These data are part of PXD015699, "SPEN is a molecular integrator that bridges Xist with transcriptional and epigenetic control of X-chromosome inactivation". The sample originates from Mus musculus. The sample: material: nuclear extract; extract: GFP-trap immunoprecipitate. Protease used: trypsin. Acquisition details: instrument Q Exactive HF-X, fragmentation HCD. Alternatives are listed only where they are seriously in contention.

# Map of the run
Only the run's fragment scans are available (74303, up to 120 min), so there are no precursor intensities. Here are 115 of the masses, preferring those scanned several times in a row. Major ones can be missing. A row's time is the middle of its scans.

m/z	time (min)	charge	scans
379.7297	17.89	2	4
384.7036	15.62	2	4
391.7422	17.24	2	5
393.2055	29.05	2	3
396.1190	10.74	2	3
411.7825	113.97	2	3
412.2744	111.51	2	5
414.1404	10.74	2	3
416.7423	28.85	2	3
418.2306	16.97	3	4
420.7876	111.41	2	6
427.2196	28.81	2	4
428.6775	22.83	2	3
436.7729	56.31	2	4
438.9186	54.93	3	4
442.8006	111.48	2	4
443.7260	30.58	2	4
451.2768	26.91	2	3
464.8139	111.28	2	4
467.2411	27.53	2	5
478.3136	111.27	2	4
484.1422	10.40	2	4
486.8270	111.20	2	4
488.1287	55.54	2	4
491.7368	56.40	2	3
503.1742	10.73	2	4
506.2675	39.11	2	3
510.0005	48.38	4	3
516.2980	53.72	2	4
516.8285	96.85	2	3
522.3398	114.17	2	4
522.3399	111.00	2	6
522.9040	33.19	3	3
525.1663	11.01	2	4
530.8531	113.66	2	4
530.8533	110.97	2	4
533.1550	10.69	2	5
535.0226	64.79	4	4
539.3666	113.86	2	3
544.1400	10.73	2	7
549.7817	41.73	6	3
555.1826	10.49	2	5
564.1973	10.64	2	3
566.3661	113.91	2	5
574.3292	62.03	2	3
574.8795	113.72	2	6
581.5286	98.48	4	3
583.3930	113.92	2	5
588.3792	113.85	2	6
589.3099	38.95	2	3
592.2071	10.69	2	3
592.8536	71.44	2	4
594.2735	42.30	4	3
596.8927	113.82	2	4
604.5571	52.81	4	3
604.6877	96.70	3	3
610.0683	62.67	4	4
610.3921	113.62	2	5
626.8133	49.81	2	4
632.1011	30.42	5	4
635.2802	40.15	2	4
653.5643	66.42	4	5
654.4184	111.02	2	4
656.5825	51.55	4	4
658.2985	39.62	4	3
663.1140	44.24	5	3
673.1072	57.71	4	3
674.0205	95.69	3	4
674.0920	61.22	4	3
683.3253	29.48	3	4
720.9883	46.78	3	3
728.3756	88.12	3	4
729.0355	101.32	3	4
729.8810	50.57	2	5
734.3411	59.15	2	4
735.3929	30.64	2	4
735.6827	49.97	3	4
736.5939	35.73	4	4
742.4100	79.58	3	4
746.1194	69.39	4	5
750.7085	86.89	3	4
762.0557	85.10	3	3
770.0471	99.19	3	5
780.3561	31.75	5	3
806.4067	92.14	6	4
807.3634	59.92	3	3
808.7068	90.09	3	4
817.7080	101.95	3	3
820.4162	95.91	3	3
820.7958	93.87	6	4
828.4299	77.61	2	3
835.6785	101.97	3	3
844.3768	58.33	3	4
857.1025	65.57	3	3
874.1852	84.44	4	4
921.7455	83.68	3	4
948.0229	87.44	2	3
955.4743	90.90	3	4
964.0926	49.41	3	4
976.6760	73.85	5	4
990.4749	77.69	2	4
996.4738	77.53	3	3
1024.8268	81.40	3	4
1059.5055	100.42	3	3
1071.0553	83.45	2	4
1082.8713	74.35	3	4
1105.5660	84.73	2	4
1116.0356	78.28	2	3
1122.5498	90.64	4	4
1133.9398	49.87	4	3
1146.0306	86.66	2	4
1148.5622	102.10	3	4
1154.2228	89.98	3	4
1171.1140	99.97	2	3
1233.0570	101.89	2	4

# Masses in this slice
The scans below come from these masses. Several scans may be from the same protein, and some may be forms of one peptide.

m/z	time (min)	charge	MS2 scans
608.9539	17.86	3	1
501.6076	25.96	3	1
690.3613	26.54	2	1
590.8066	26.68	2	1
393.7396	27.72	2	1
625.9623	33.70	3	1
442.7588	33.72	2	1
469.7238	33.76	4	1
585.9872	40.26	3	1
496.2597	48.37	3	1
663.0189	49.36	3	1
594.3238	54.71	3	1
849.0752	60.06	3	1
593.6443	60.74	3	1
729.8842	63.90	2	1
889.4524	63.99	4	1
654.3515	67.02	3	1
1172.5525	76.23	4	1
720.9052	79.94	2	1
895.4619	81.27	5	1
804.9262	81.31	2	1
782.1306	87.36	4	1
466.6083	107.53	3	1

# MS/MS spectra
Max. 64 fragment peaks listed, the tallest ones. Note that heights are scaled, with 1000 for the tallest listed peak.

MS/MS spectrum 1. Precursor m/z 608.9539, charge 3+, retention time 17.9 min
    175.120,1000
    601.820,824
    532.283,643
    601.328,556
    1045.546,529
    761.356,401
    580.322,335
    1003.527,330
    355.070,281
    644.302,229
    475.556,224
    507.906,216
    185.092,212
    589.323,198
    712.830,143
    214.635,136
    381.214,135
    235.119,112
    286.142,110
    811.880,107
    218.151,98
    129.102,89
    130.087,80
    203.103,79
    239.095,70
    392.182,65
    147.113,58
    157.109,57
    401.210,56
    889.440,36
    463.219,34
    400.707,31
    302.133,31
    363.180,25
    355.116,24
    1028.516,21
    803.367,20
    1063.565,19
Proposed peptide: TTTPHQETENERPER - 99%
Protein: Midasin (Mdn1, A2ANY6)
Fragment assignments:
y1: 175.120
y6^2+: 400.707
y10^2+: 644.302
y12^3+: 507.906
y13^2+: 811.880
b2: 203.103
b4: 401.210
b12^2+: 712.830
b13^2+: 761.356
y1-H2O: 157.109
y13-NH3^2+: 803.367
b2-H2O: 185.092
b3-H2O: 286.142
PHQ internal: 363.180

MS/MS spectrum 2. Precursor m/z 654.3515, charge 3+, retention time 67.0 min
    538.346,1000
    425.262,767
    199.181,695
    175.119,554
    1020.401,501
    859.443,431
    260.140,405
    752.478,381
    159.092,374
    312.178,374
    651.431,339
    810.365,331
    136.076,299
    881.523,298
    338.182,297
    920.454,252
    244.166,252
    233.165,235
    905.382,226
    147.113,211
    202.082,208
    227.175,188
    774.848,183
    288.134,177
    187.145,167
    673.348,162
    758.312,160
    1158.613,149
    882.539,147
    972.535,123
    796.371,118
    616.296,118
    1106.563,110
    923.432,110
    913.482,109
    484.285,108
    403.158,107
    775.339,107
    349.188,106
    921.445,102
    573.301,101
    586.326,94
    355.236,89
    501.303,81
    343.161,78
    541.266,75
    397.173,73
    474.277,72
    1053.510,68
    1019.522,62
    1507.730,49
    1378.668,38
Proposed peptide: LIQVEGYWISVGDKEPK - 99%
Protein: Midasin (Mdn1, A2ANY6)
Fragment assignments:
y1: 147.113
y2: 244.166
y4: 501.303
y6: 673.348
y8: 859.443
y9: 972.535
y10: 1158.613
y13: 1507.730
b2: 227.175
b3: 355.236
a2: 199.181
Imm-Y: 136.076
Imm-W: 159.092
Probable co-eluting peptide: TWDFSMSDYR, 2+, precursor 654.27. Ions: y1 175.119, b2 288.134, y2 338.182, b3 403.158, y6 758.312, y7 905.382, y8 1020.401

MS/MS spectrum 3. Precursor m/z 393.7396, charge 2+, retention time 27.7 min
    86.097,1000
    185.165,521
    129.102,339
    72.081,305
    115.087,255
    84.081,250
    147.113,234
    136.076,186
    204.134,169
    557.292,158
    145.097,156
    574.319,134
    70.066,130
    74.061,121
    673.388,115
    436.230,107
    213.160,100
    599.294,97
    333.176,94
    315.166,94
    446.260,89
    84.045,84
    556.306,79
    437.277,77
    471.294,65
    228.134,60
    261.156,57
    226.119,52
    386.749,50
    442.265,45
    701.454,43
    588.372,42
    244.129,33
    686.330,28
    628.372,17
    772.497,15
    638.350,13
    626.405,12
Proposed peptide: IVQLEGK - 99%
Protein: Hyaluronan mediated motility receptor (Hmmr, Q00547)
Fragment assignments:
y1: 147.113
y2: 204.134
y3: 333.176
y4: 446.260
y5: 574.319
y6: 673.388
b2: 213.160
y1-H2O: 129.102
y3-H2O: 315.166
y5-H2O: 556.306
y5-NH3: 557.292
b4-NH3: 437.277
a2: 185.165
VQ internal: 228.134
Imm-V: 72.081
Imm-E-H2O: 84.045
Imm-K-NH3: 84.081
Imm-L/I: 86.097

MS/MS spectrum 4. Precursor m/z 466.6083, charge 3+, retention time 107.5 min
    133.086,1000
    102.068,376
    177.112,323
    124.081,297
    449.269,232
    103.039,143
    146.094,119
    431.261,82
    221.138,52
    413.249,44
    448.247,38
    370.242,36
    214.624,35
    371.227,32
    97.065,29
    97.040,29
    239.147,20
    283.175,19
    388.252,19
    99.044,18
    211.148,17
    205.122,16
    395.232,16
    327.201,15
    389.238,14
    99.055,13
Proposed peptide: no reliable match

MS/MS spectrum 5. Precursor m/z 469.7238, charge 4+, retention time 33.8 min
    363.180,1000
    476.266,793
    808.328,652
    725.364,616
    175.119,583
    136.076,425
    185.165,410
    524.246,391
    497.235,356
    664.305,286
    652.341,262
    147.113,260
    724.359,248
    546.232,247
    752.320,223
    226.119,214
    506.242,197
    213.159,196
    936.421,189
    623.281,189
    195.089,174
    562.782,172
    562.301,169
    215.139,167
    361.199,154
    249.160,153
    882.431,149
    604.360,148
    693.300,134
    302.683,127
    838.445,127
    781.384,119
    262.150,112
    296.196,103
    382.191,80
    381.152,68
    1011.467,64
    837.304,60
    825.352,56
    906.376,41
Proposed peptide: LGHGEEELETEKDFSR - 99%
Protein: RNA helicase aquarius (Aqr, Q8CFQ3)
Fragment assignments:
y1: 175.119
y2: 262.150
y4: 524.246
y5: 652.341
y6: 781.384
y7: 882.431
y8: 1011.467
y8^2+: 506.242
y9^2+: 562.782
b6: 623.281
b7: 752.320
y6-H2O^2+: 382.191
y8-H2O^2+: 497.235
GHGE internal: 381.152

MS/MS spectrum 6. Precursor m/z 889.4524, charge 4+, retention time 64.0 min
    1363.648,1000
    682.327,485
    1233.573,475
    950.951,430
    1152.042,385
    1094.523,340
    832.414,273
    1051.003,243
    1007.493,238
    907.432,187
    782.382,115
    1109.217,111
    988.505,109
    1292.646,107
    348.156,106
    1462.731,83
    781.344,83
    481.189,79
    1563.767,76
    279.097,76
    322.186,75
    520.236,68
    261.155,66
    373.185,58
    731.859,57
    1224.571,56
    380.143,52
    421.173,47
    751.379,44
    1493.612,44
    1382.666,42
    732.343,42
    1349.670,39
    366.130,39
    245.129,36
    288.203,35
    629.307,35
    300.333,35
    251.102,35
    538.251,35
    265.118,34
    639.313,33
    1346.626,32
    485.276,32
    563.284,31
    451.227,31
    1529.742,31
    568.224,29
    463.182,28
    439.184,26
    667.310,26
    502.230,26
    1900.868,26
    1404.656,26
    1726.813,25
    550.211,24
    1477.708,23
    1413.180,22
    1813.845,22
Proposed peptide: TKPFQQQLDAFEAEKQALLNEHGATQEQLNK - 60%
Protein: Hyaluronan mediated motility receptor (Hmmr, Q00547), if the peptide is right
Fragment assignments:
y2: 261.155
y9: 988.505
y10^2+: 563.284
y23^2+: 1292.646
y29^3+: 1109.217
b26^2+: 1462.731
y4-NH3: 485.276

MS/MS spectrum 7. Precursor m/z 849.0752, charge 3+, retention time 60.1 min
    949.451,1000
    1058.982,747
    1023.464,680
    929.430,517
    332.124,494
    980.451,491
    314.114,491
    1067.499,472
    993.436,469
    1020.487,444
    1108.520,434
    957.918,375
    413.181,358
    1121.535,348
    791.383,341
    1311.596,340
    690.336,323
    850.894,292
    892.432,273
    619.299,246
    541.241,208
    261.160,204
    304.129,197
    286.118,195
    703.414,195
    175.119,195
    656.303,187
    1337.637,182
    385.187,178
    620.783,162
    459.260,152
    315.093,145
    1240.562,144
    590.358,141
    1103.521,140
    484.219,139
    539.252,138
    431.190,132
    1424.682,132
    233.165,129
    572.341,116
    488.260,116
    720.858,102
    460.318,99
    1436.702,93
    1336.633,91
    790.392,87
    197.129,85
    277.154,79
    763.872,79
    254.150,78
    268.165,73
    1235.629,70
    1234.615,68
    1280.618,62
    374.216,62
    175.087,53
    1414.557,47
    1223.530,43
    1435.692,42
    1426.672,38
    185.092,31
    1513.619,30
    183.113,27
Proposed peptide: no reliable match

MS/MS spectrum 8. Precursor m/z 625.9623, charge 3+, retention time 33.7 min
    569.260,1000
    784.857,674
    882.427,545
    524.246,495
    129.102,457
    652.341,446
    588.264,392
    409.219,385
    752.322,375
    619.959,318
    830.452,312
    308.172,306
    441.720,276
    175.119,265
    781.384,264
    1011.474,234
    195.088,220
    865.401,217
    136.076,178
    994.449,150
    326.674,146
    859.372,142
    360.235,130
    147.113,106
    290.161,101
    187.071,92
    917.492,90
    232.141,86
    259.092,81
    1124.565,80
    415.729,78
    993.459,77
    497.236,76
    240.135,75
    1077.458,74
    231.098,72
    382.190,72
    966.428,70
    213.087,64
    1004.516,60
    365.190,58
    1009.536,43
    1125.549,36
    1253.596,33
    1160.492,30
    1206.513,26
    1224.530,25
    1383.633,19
Same neutral mass as scan 5, in a different charge state and at about the same time. Recurring here: that scan's b7, y1, y4, y5, y6, y7 and y8.
Proposed peptide: LGHGEEELETEKDFSR - 99%
Protein: RNA helicase aquarius (Aqr, Q8CFQ3)
Fragment assignments:
y1: 175.119
y3: 409.219
y4: 524.246
y5: 652.341
y5^2+: 326.674
y6: 781.384
y7: 882.427
y7^2+: 441.720
y8: 1011.474
y9: 1124.565
y10: 1253.596
y13^2+: 784.857
y14^3+: 569.260
y15^3+: 588.264
b3: 308.172
b4: 365.190
b7: 752.322
b8: 865.401
b9: 994.449
b11: 1224.530
y6-H2O^2+: 382.190
y8-H2O: 993.459
y8-H2O^2+: 497.236
b3-H2O: 290.161
parent-H2O^3+: 619.959
GE internal: 187.071
GH internal: 195.088
ET-H2O internal: 213.087
ET internal: 231.098
EE internal: 259.092

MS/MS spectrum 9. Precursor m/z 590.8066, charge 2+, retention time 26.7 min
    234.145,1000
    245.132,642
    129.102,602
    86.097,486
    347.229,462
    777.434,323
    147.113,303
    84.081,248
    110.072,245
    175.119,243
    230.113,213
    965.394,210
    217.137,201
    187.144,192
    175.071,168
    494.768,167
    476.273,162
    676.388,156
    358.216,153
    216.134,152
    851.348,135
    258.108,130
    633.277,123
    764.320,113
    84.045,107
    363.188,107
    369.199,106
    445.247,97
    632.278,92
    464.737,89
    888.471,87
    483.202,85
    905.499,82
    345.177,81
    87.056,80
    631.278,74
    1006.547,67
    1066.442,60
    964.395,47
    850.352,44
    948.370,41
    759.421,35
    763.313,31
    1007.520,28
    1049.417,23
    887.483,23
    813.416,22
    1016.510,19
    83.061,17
Proposed peptide: SSTQTTVLESK - 99%
Protein: Midasin (Mdn1, A2ANY6)
Fragment assignments:
y1: 147.113
y2: 234.145
y3: 363.188
y4: 476.273
y6: 676.388
y7: 777.434
y8: 905.499
y9: 1006.547
b2: 175.071
y1-H2O: 129.102
y2-H2O: 216.134
y3-H2O: 345.177
y7-H2O: 759.421
y8-H2O: 887.483
y8-NH3: 888.471
y9-H2O^2+: 494.768
b3-H2O: 258.108
TQ internal: 230.113
Imm-E-H2O: 84.045
Imm-K-NH3: 84.081
Imm-L/I: 86.097

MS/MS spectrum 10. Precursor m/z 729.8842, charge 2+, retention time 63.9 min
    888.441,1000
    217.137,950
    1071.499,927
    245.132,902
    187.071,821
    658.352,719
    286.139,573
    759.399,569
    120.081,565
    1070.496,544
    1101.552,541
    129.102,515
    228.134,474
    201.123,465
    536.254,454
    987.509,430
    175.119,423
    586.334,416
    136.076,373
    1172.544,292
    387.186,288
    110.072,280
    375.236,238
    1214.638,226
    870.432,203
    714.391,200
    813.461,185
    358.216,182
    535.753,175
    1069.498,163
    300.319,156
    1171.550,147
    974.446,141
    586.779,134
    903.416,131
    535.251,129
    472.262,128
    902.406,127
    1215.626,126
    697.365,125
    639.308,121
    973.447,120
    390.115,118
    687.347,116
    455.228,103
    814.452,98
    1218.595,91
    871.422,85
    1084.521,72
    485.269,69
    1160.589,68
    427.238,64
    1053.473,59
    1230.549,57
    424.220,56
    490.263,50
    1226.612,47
Proposed peptide: MLLNVETPADVTR - 99%
Protein: Ribosomal oxygenase 2 (Riox2, Q8CD15)
Fragment assignments:
y1: 175.119
y3: 375.236
y4: 490.263
y6: 658.352
y7: 759.399
y8: 888.441
y9: 987.509
y10: 1101.552
y11: 1214.638
b2: 245.132
b3: 358.216
b4: 472.262
y8-H2O: 870.432
y8-NH3: 871.422
b4-NH3: 455.228
a2: 217.137
AD internal: 187.071
VT internal: 201.123
LN internal: 228.134
ADV internal: 286.139
ADVT internal: 387.186

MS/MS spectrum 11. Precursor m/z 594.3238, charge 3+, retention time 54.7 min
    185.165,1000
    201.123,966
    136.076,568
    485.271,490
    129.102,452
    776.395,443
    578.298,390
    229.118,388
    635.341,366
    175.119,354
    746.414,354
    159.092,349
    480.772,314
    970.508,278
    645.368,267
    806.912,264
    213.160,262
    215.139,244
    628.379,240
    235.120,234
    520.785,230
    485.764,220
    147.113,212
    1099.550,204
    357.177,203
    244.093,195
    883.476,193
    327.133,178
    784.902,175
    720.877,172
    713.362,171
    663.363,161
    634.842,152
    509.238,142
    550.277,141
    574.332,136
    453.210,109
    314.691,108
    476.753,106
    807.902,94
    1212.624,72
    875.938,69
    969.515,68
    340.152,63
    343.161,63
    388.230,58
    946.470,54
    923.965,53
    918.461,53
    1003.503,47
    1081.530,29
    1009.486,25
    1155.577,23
Proposed peptide: LVQDLLESHTASLQAR - 99%
Protein: Midasin (Mdn1, A2ANY6)
Fragment assignments:
y1: 175.119
y5: 574.332
y6: 645.368
y7: 746.414
y8: 883.476
y9: 970.508
y10: 1099.550
y10^2+: 550.277
y11: 1212.624
y12^2+: 663.363
y13^2+: 720.877
y14^2+: 784.902
b2: 213.160
y9-H2O^2+: 476.753
y10-H2O: 1081.530
y14-NH3^2+: 776.395
a2: 185.165
VQD internal: 343.161
QDL internal: 357.177

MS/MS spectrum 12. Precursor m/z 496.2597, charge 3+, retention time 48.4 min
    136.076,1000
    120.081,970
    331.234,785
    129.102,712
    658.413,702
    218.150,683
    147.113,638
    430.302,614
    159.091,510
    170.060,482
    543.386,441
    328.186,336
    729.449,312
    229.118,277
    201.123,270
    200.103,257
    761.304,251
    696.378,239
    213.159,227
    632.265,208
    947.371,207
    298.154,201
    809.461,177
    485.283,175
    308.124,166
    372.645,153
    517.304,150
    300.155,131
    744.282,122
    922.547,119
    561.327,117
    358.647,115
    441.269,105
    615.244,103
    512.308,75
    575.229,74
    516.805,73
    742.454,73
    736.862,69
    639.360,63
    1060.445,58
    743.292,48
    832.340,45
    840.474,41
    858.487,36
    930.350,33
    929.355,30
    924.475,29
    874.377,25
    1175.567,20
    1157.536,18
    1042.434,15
Proposed peptide: DSYAQLLGHQNLK - 99%
Protein: Hyaluronan mediated motility receptor (Hmmr, Q00547)
Fragment assignments:
y1: 147.113
y5: 639.360
y6: 696.378
y7: 809.461
y8: 922.547
y10^2+: 561.327
y1-H2O: 129.102
Imm-Y: 136.076
Probable co-eluting peptide: WKDSDEADLVLAK, 3+, precursor 497.26. Ions: y2 218.150, y3 331.234, y4 430.302, y5 543.386, b5 632.265, y6 658.413, y7 729.449, y8 858.487, b8 947.371

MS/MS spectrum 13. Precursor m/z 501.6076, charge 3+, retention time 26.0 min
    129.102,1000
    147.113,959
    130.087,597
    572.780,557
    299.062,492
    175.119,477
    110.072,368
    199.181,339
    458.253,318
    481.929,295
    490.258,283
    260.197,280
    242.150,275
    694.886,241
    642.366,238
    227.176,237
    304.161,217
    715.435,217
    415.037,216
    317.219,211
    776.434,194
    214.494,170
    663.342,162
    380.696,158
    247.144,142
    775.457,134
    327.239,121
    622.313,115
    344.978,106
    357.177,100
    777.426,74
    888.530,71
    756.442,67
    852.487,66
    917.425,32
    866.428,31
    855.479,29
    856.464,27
Proposed peptide: NGERPPHEVQVIK - 99%
Protein: RNA helicase aquarius (Aqr, Q8CFQ3)
Fragment assignments:
y1: 147.113
y2: 260.197
y6: 715.435
y7: 852.487
y12^2+: 694.886
b8: 917.425
b10^2+: 572.780
b11^2+: 622.313
y1-H2O: 129.102
y1-NH3: 130.087
EVQ internal: 357.177
Imm-H: 110.072

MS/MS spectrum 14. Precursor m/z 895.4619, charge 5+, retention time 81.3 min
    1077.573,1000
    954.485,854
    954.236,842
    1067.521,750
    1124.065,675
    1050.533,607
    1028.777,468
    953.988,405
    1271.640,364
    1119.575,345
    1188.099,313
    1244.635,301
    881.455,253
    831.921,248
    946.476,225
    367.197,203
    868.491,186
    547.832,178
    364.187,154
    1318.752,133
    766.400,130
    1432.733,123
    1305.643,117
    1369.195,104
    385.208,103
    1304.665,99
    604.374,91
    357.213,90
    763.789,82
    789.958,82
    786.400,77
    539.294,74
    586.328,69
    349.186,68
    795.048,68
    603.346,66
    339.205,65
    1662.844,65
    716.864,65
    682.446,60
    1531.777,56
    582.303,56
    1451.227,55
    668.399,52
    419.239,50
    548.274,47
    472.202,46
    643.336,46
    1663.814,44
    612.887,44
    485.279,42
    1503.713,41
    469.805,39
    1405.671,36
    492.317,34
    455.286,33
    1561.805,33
Proposed peptide: LYSPTVPLAHEYSVESEDRIGTPTHDFLLKPGDLLYFPR - 60%
Protein: Ribosomal oxygenase 2 (Riox2, Q8CD15), if the peptide is right
Fragment assignments:
y3: 419.239
y4: 582.303
y9: 1077.573
y9^2+: 539.294
y10^2+: 603.346
y11: 1318.752
y13^2+: 789.958
y34^3+: 1304.665
b3: 364.187
b23^2+: 1271.640
b6-H2O: 643.336

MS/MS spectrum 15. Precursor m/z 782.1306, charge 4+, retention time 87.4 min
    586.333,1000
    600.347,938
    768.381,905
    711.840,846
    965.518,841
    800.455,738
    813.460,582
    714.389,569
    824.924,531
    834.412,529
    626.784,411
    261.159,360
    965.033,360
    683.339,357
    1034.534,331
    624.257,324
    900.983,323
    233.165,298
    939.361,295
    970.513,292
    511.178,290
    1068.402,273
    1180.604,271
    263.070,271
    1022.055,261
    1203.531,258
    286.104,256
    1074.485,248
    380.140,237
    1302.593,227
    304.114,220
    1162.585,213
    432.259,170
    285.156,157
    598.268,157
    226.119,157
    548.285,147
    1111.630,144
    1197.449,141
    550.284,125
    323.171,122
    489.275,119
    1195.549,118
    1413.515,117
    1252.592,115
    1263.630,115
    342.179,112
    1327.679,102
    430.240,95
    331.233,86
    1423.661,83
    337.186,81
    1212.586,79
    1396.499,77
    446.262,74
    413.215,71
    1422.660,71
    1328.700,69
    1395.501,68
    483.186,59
Proposed peptide: (pyro)-QMHMIGEEEESEIFGLRFPLSHVDALK - 90%
Protein: Ribosomal oxygenase 2 (Riox2, Q8CD15)
Fragment assignments:
y3: 331.233
y4: 446.262
y14^2+: 800.455
y17^2+: 965.033
b3: 380.140
b4: 511.178
b5: 624.257
b8: 939.361
b9: 1068.402
b10: 1197.449
b12: 1413.515
b12-H2O: 1395.501
b12-NH3: 1396.499
a4: 483.186
Probable co-eluting peptide: DSQGHGRDLSAAGIGLLAAATQSLSM(ox)PASLGR, 4+, precursor 781.90. Ions: y6 600.347, y8 834.412, y11 1162.585, b12 1195.549, y12 1263.630, b15 1422.660

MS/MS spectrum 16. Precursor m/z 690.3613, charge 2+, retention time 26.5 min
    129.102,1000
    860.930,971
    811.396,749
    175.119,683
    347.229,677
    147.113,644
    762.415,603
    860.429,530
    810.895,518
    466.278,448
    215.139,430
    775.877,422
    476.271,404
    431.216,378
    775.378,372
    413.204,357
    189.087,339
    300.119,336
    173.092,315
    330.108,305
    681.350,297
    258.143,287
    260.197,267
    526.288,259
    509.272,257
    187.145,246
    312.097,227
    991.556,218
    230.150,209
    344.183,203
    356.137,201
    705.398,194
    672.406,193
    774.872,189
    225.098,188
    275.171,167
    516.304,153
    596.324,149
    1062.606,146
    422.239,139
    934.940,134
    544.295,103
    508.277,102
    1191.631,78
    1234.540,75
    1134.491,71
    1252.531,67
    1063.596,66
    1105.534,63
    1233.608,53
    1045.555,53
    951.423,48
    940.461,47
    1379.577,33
Proposed peptide: TSEATKGPVSFQK - 99%
Protein: Hyaluronan mediated motility receptor (Hmmr, Q00547)
Fragment assignments:
y1: 147.113
y2: 275.171
y3: 422.239
y4: 509.272
y6: 705.398
y7: 762.415
y9: 991.556
y10: 1062.606
y11: 1191.631
y11^2+: 596.324
b2: 189.087
b12: 1233.608
y1-H2O: 129.102
y2-NH3: 258.143
y10-NH3: 1045.555
b3-H2O: 300.119
b10-H2O: 940.461
parent-H2O^2+: 681.350

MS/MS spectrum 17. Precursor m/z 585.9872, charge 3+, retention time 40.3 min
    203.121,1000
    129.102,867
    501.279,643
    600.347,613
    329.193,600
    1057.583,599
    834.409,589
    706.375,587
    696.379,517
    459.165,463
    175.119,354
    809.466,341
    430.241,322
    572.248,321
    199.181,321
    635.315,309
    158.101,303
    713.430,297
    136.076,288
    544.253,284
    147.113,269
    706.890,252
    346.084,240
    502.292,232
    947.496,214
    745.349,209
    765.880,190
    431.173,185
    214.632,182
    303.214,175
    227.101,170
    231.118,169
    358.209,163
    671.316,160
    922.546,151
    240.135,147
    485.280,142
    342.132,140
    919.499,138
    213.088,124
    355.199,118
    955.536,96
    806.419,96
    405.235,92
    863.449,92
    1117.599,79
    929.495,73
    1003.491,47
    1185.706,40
Compared with scan 12, this peptide measures about 269.18 Da heavier. Shared peaks include scan 12's y1, y6, y7 and y8.
Proposed peptide: IRDSYAQLLGHQNLK - 99%
Protein: Hyaluronan mediated motility receptor (Hmmr, Q00547)
Fragment assignments:
y1: 147.113
y6: 696.379
y7: 809.466
y7^2+: 405.235
y8: 922.546
b5: 635.315
b7: 834.409
b8: 947.496
b10: 1117.599
y1-H2O: 129.102
a7: 806.419
a8: 919.499
Imm-Y: 136.076

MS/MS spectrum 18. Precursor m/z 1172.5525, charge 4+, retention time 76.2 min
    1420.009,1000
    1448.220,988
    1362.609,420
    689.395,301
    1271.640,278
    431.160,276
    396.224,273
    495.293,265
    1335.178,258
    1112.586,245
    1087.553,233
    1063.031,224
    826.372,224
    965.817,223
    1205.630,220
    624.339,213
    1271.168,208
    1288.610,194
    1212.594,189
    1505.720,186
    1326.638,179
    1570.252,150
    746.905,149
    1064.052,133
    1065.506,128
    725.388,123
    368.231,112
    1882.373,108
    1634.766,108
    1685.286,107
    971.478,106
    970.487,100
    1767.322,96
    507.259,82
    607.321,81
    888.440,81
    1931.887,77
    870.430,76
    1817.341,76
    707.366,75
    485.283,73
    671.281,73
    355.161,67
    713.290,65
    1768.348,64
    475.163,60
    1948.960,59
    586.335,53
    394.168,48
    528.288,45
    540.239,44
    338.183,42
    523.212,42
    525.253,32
Proposed peptide: unknown

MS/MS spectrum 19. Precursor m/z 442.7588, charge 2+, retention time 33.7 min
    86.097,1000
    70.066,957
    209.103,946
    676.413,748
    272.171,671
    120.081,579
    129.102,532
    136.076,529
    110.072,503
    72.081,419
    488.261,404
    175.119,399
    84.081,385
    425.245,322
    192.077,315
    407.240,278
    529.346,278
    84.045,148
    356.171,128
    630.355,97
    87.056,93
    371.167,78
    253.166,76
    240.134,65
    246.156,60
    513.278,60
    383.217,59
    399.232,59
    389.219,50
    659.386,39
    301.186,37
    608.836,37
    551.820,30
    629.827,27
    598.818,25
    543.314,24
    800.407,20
Proposed peptide: AHFLQLR - 95%
Protein: Ribosomal oxygenase 2 (Riox2, Q8CD15)
Fragment assignments:
y1: 175.119
y4: 529.346
y5: 676.413
y6^2+: 407.240
b2: 209.103
b3: 356.171
y3-NH3: 399.232
y5-NH3: 659.386
FLQ internal: 389.219
Imm-Q-NH3: 84.045
Imm-L/I: 86.097
Imm-H: 110.072
Imm-F: 120.081

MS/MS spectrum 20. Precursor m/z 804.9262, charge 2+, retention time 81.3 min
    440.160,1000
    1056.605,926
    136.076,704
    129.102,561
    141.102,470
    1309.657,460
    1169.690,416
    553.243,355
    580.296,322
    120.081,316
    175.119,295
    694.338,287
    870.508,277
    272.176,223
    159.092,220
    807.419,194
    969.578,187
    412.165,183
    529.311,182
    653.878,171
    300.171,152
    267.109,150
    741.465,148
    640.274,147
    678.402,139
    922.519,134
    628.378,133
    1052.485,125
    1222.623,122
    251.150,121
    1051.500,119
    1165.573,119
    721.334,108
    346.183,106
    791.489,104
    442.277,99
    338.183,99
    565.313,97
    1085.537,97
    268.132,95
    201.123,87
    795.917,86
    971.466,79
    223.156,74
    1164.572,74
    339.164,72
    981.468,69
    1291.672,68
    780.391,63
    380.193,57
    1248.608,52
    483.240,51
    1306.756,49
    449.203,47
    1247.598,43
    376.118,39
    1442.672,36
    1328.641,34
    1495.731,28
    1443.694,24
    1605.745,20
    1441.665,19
Proposed peptide: (ac)-MEHLSVELVSGPLR - 99%
Protein: Midasin (Mdn1, A2ANY6)
Fragment assignments:
y1: 175.119
y4: 442.277
y5: 529.311
y6: 628.378
y7: 741.465
y8: 870.508
y9: 969.578
y10: 1056.605
y11: 1169.690
y12: 1306.756
y12^2+: 653.878
b3: 440.160
b4: 553.243
b5: 640.274
b8: 981.468
b6-H2O: 721.334
a3: 412.165
parent-H2O^2+: 795.917
LS internal: 201.123
HL-CO internal: 223.156
HL internal: 251.150
EH internal: 267.109
HLS internal: 338.183
EHL internal: 380.193

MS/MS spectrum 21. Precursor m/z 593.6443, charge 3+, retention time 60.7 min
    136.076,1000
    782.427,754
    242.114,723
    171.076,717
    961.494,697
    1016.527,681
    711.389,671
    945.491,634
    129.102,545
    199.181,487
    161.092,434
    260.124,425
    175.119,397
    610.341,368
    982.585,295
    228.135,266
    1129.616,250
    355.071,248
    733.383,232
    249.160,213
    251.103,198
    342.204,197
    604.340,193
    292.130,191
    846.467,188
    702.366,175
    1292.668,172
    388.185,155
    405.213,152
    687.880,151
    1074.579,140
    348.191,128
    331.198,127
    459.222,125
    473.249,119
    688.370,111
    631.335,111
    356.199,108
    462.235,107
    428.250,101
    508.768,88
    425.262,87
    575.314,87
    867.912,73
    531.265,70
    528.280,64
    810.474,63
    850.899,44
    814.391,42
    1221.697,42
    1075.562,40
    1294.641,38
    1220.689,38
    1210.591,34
Proposed peptide: TSAVQYLAYATGQHLR - 99%
Protein: Midasin (Mdn1, A2ANY6)
Fragment assignments:
y1: 175.119
y3: 425.262
y5: 610.341
y6: 711.389
y6^2+: 356.199
y7: 782.427
y8: 945.491
y8^2+: 473.249
y9: 1016.527
y9^2+: 508.768
y10: 1129.616
y11: 1292.668
b3: 260.124
b2-H2O: 171.076
b3-H2O: 242.114
a2: 161.092
VQ internal: 228.135
QY internal: 292.130
YLA internal: 348.191
QYL internal: 405.213
AVQY internal: 462.235
Imm-Y: 136.076
Probable co-eluting peptide: ILDLETQLSR, 2+, precursor 594.34. Ions: b3 342.204, y5 604.340, y6 733.383, y7 846.467, y8 961.494, y9 1074.579

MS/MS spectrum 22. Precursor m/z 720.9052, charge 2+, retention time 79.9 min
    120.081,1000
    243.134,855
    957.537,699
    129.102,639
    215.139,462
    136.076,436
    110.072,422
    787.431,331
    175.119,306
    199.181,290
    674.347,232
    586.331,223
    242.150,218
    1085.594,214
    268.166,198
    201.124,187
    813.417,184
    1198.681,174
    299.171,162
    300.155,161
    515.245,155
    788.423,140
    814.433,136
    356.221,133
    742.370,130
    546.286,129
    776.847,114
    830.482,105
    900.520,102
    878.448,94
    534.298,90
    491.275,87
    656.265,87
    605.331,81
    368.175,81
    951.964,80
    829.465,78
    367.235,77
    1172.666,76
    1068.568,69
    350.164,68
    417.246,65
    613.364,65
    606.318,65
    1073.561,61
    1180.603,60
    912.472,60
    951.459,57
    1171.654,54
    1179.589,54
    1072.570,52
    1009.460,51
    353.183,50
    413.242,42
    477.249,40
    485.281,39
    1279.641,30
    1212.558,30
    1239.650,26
Proposed peptide: LELQGLLQEELR - 99%
Protein: DNA helicase MCM9 (Mcm9, Q2KHI9)
Fragment assignments:
y1: 175.119
y3: 417.246
y4: 546.286
y5: 674.347
y6: 787.431
y7: 900.520
y8: 957.537
y9: 1085.594
y10: 1198.681
b2: 243.134
b3: 356.221
y9-NH3: 1068.568
y9-H2O^2+: 534.298
a2: 215.139
LQG internal: 299.171

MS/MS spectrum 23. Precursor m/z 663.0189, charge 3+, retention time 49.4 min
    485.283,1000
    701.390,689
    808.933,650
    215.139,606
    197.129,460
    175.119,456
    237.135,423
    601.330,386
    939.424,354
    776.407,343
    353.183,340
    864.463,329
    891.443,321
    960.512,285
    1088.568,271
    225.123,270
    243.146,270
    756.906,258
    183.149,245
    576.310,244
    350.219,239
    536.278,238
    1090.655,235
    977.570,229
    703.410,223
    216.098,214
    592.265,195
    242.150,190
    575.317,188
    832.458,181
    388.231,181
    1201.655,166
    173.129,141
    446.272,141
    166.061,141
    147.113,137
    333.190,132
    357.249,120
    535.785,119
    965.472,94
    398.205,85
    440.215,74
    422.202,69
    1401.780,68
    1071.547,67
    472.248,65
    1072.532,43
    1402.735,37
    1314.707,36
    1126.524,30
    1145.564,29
Proposed peptide: ELQSQSLLQQEKELSAR - 99%
Protein: Hyaluronan mediated motility receptor (Hmmr, Q00547)
Fragment assignments:
y1: 175.119
y3: 333.190
y4: 446.272
y5: 575.317
y6: 703.410
y7: 832.458
y8: 960.512
y9: 1088.568
y10: 1201.655
y10^2+: 601.330
y12: 1401.780
y12^2+: 701.390
y14^2+: 808.933
y8-NH3^2+: 472.248
y9-NH3: 1071.547
y9-H2O^2+: 535.785
y9-NH3^2+: 536.278
y13-NH3^2+: 756.906
y15-NH3^2+: 864.463
b2-H2O: 225.123
b3-H2O: 353.183
b4-H2O: 440.215
a2: 215.139
QS internal: 216.098
LQ internal: 242.150

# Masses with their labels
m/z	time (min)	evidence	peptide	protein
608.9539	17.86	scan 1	TTTPHQETENERPER	Mdn1
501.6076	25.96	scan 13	NGERPPHEVQVIK	Aqr
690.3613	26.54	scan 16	TSEATKGPVSFQK	Hmmr
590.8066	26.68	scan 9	SSTQTTVLESK	Mdn1
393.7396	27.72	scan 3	IVQLEGK	Hmmr
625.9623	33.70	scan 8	LGHGEEELETEKDFSR	Aqr
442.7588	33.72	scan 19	AHFLQLR	Riox2
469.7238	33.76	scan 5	LGHGEEELETEKDFSR	Aqr
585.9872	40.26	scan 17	IRDSYAQLLGHQNLK	Hmmr
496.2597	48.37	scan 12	DSYAQLLGHQNLK	Hmmr
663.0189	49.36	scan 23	ELQSQSLLQQEKELSAR	Hmmr
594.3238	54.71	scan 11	LVQDLLESHTASLQAR	Mdn1
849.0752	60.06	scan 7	unassigned	-
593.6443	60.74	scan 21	TSAVQYLAYATGQHLR	Mdn1
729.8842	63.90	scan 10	MLLNVETPADVTR	Riox2
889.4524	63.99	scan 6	TKPFQQQLDAFEAEKQALLNEHGATQEQLNK (uncertain)	Hmmr, if the peptide is right
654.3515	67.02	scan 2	LIQVEGYWISVGDKEPK	Mdn1
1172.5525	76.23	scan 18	unassigned	-
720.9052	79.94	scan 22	LELQGLLQEELR	Mcm9
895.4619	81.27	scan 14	LYSPTVPLAHEYSVESEDRIGTPTHDFLLKPGDLLYFPR (uncertain)	Riox2, if the peptide is right
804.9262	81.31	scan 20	(ac)-MEHLSVELVSGPLR	Mdn1
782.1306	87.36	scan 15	(pyro)-QMHMIGEEEESEIFGLRFPLSHVDALK	Riox2
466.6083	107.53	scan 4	unassigned	-

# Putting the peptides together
- Scans 1, 2, 9, 11, 20 and 21: 6 peptides of Midasin (Mdn1, A2ANY6). These scans cover residues 1-14, 681-696, 1031-1047, 1345-1355, 2402-2417 and 5235-5249 of its 5589 residues.
- Scans 3, 12, 16, 17 and 23: 5 peptides of Hyaluronan mediated motility receptor (Hmmr, Q00547). These scans cover residues 28-40, 210-216, 339-355 and 705-719 of its 794 residues. Scan 6 may belong here too.
- Scans 5, 8 and 13: 2 peptides of RNA helicase aquarius (Aqr, Q8CFQ3). These scans cover residues 879-894 and 1348-1360 of its 1481 residues.
- Scans 10, 15 and 19: 3 peptides of Ribosomal oxygenase 2 (Riox2, Q8CD15). These scans cover residues 119-125, 294-306 and 402-428 of its 465 residues. Scan 14 may belong here too.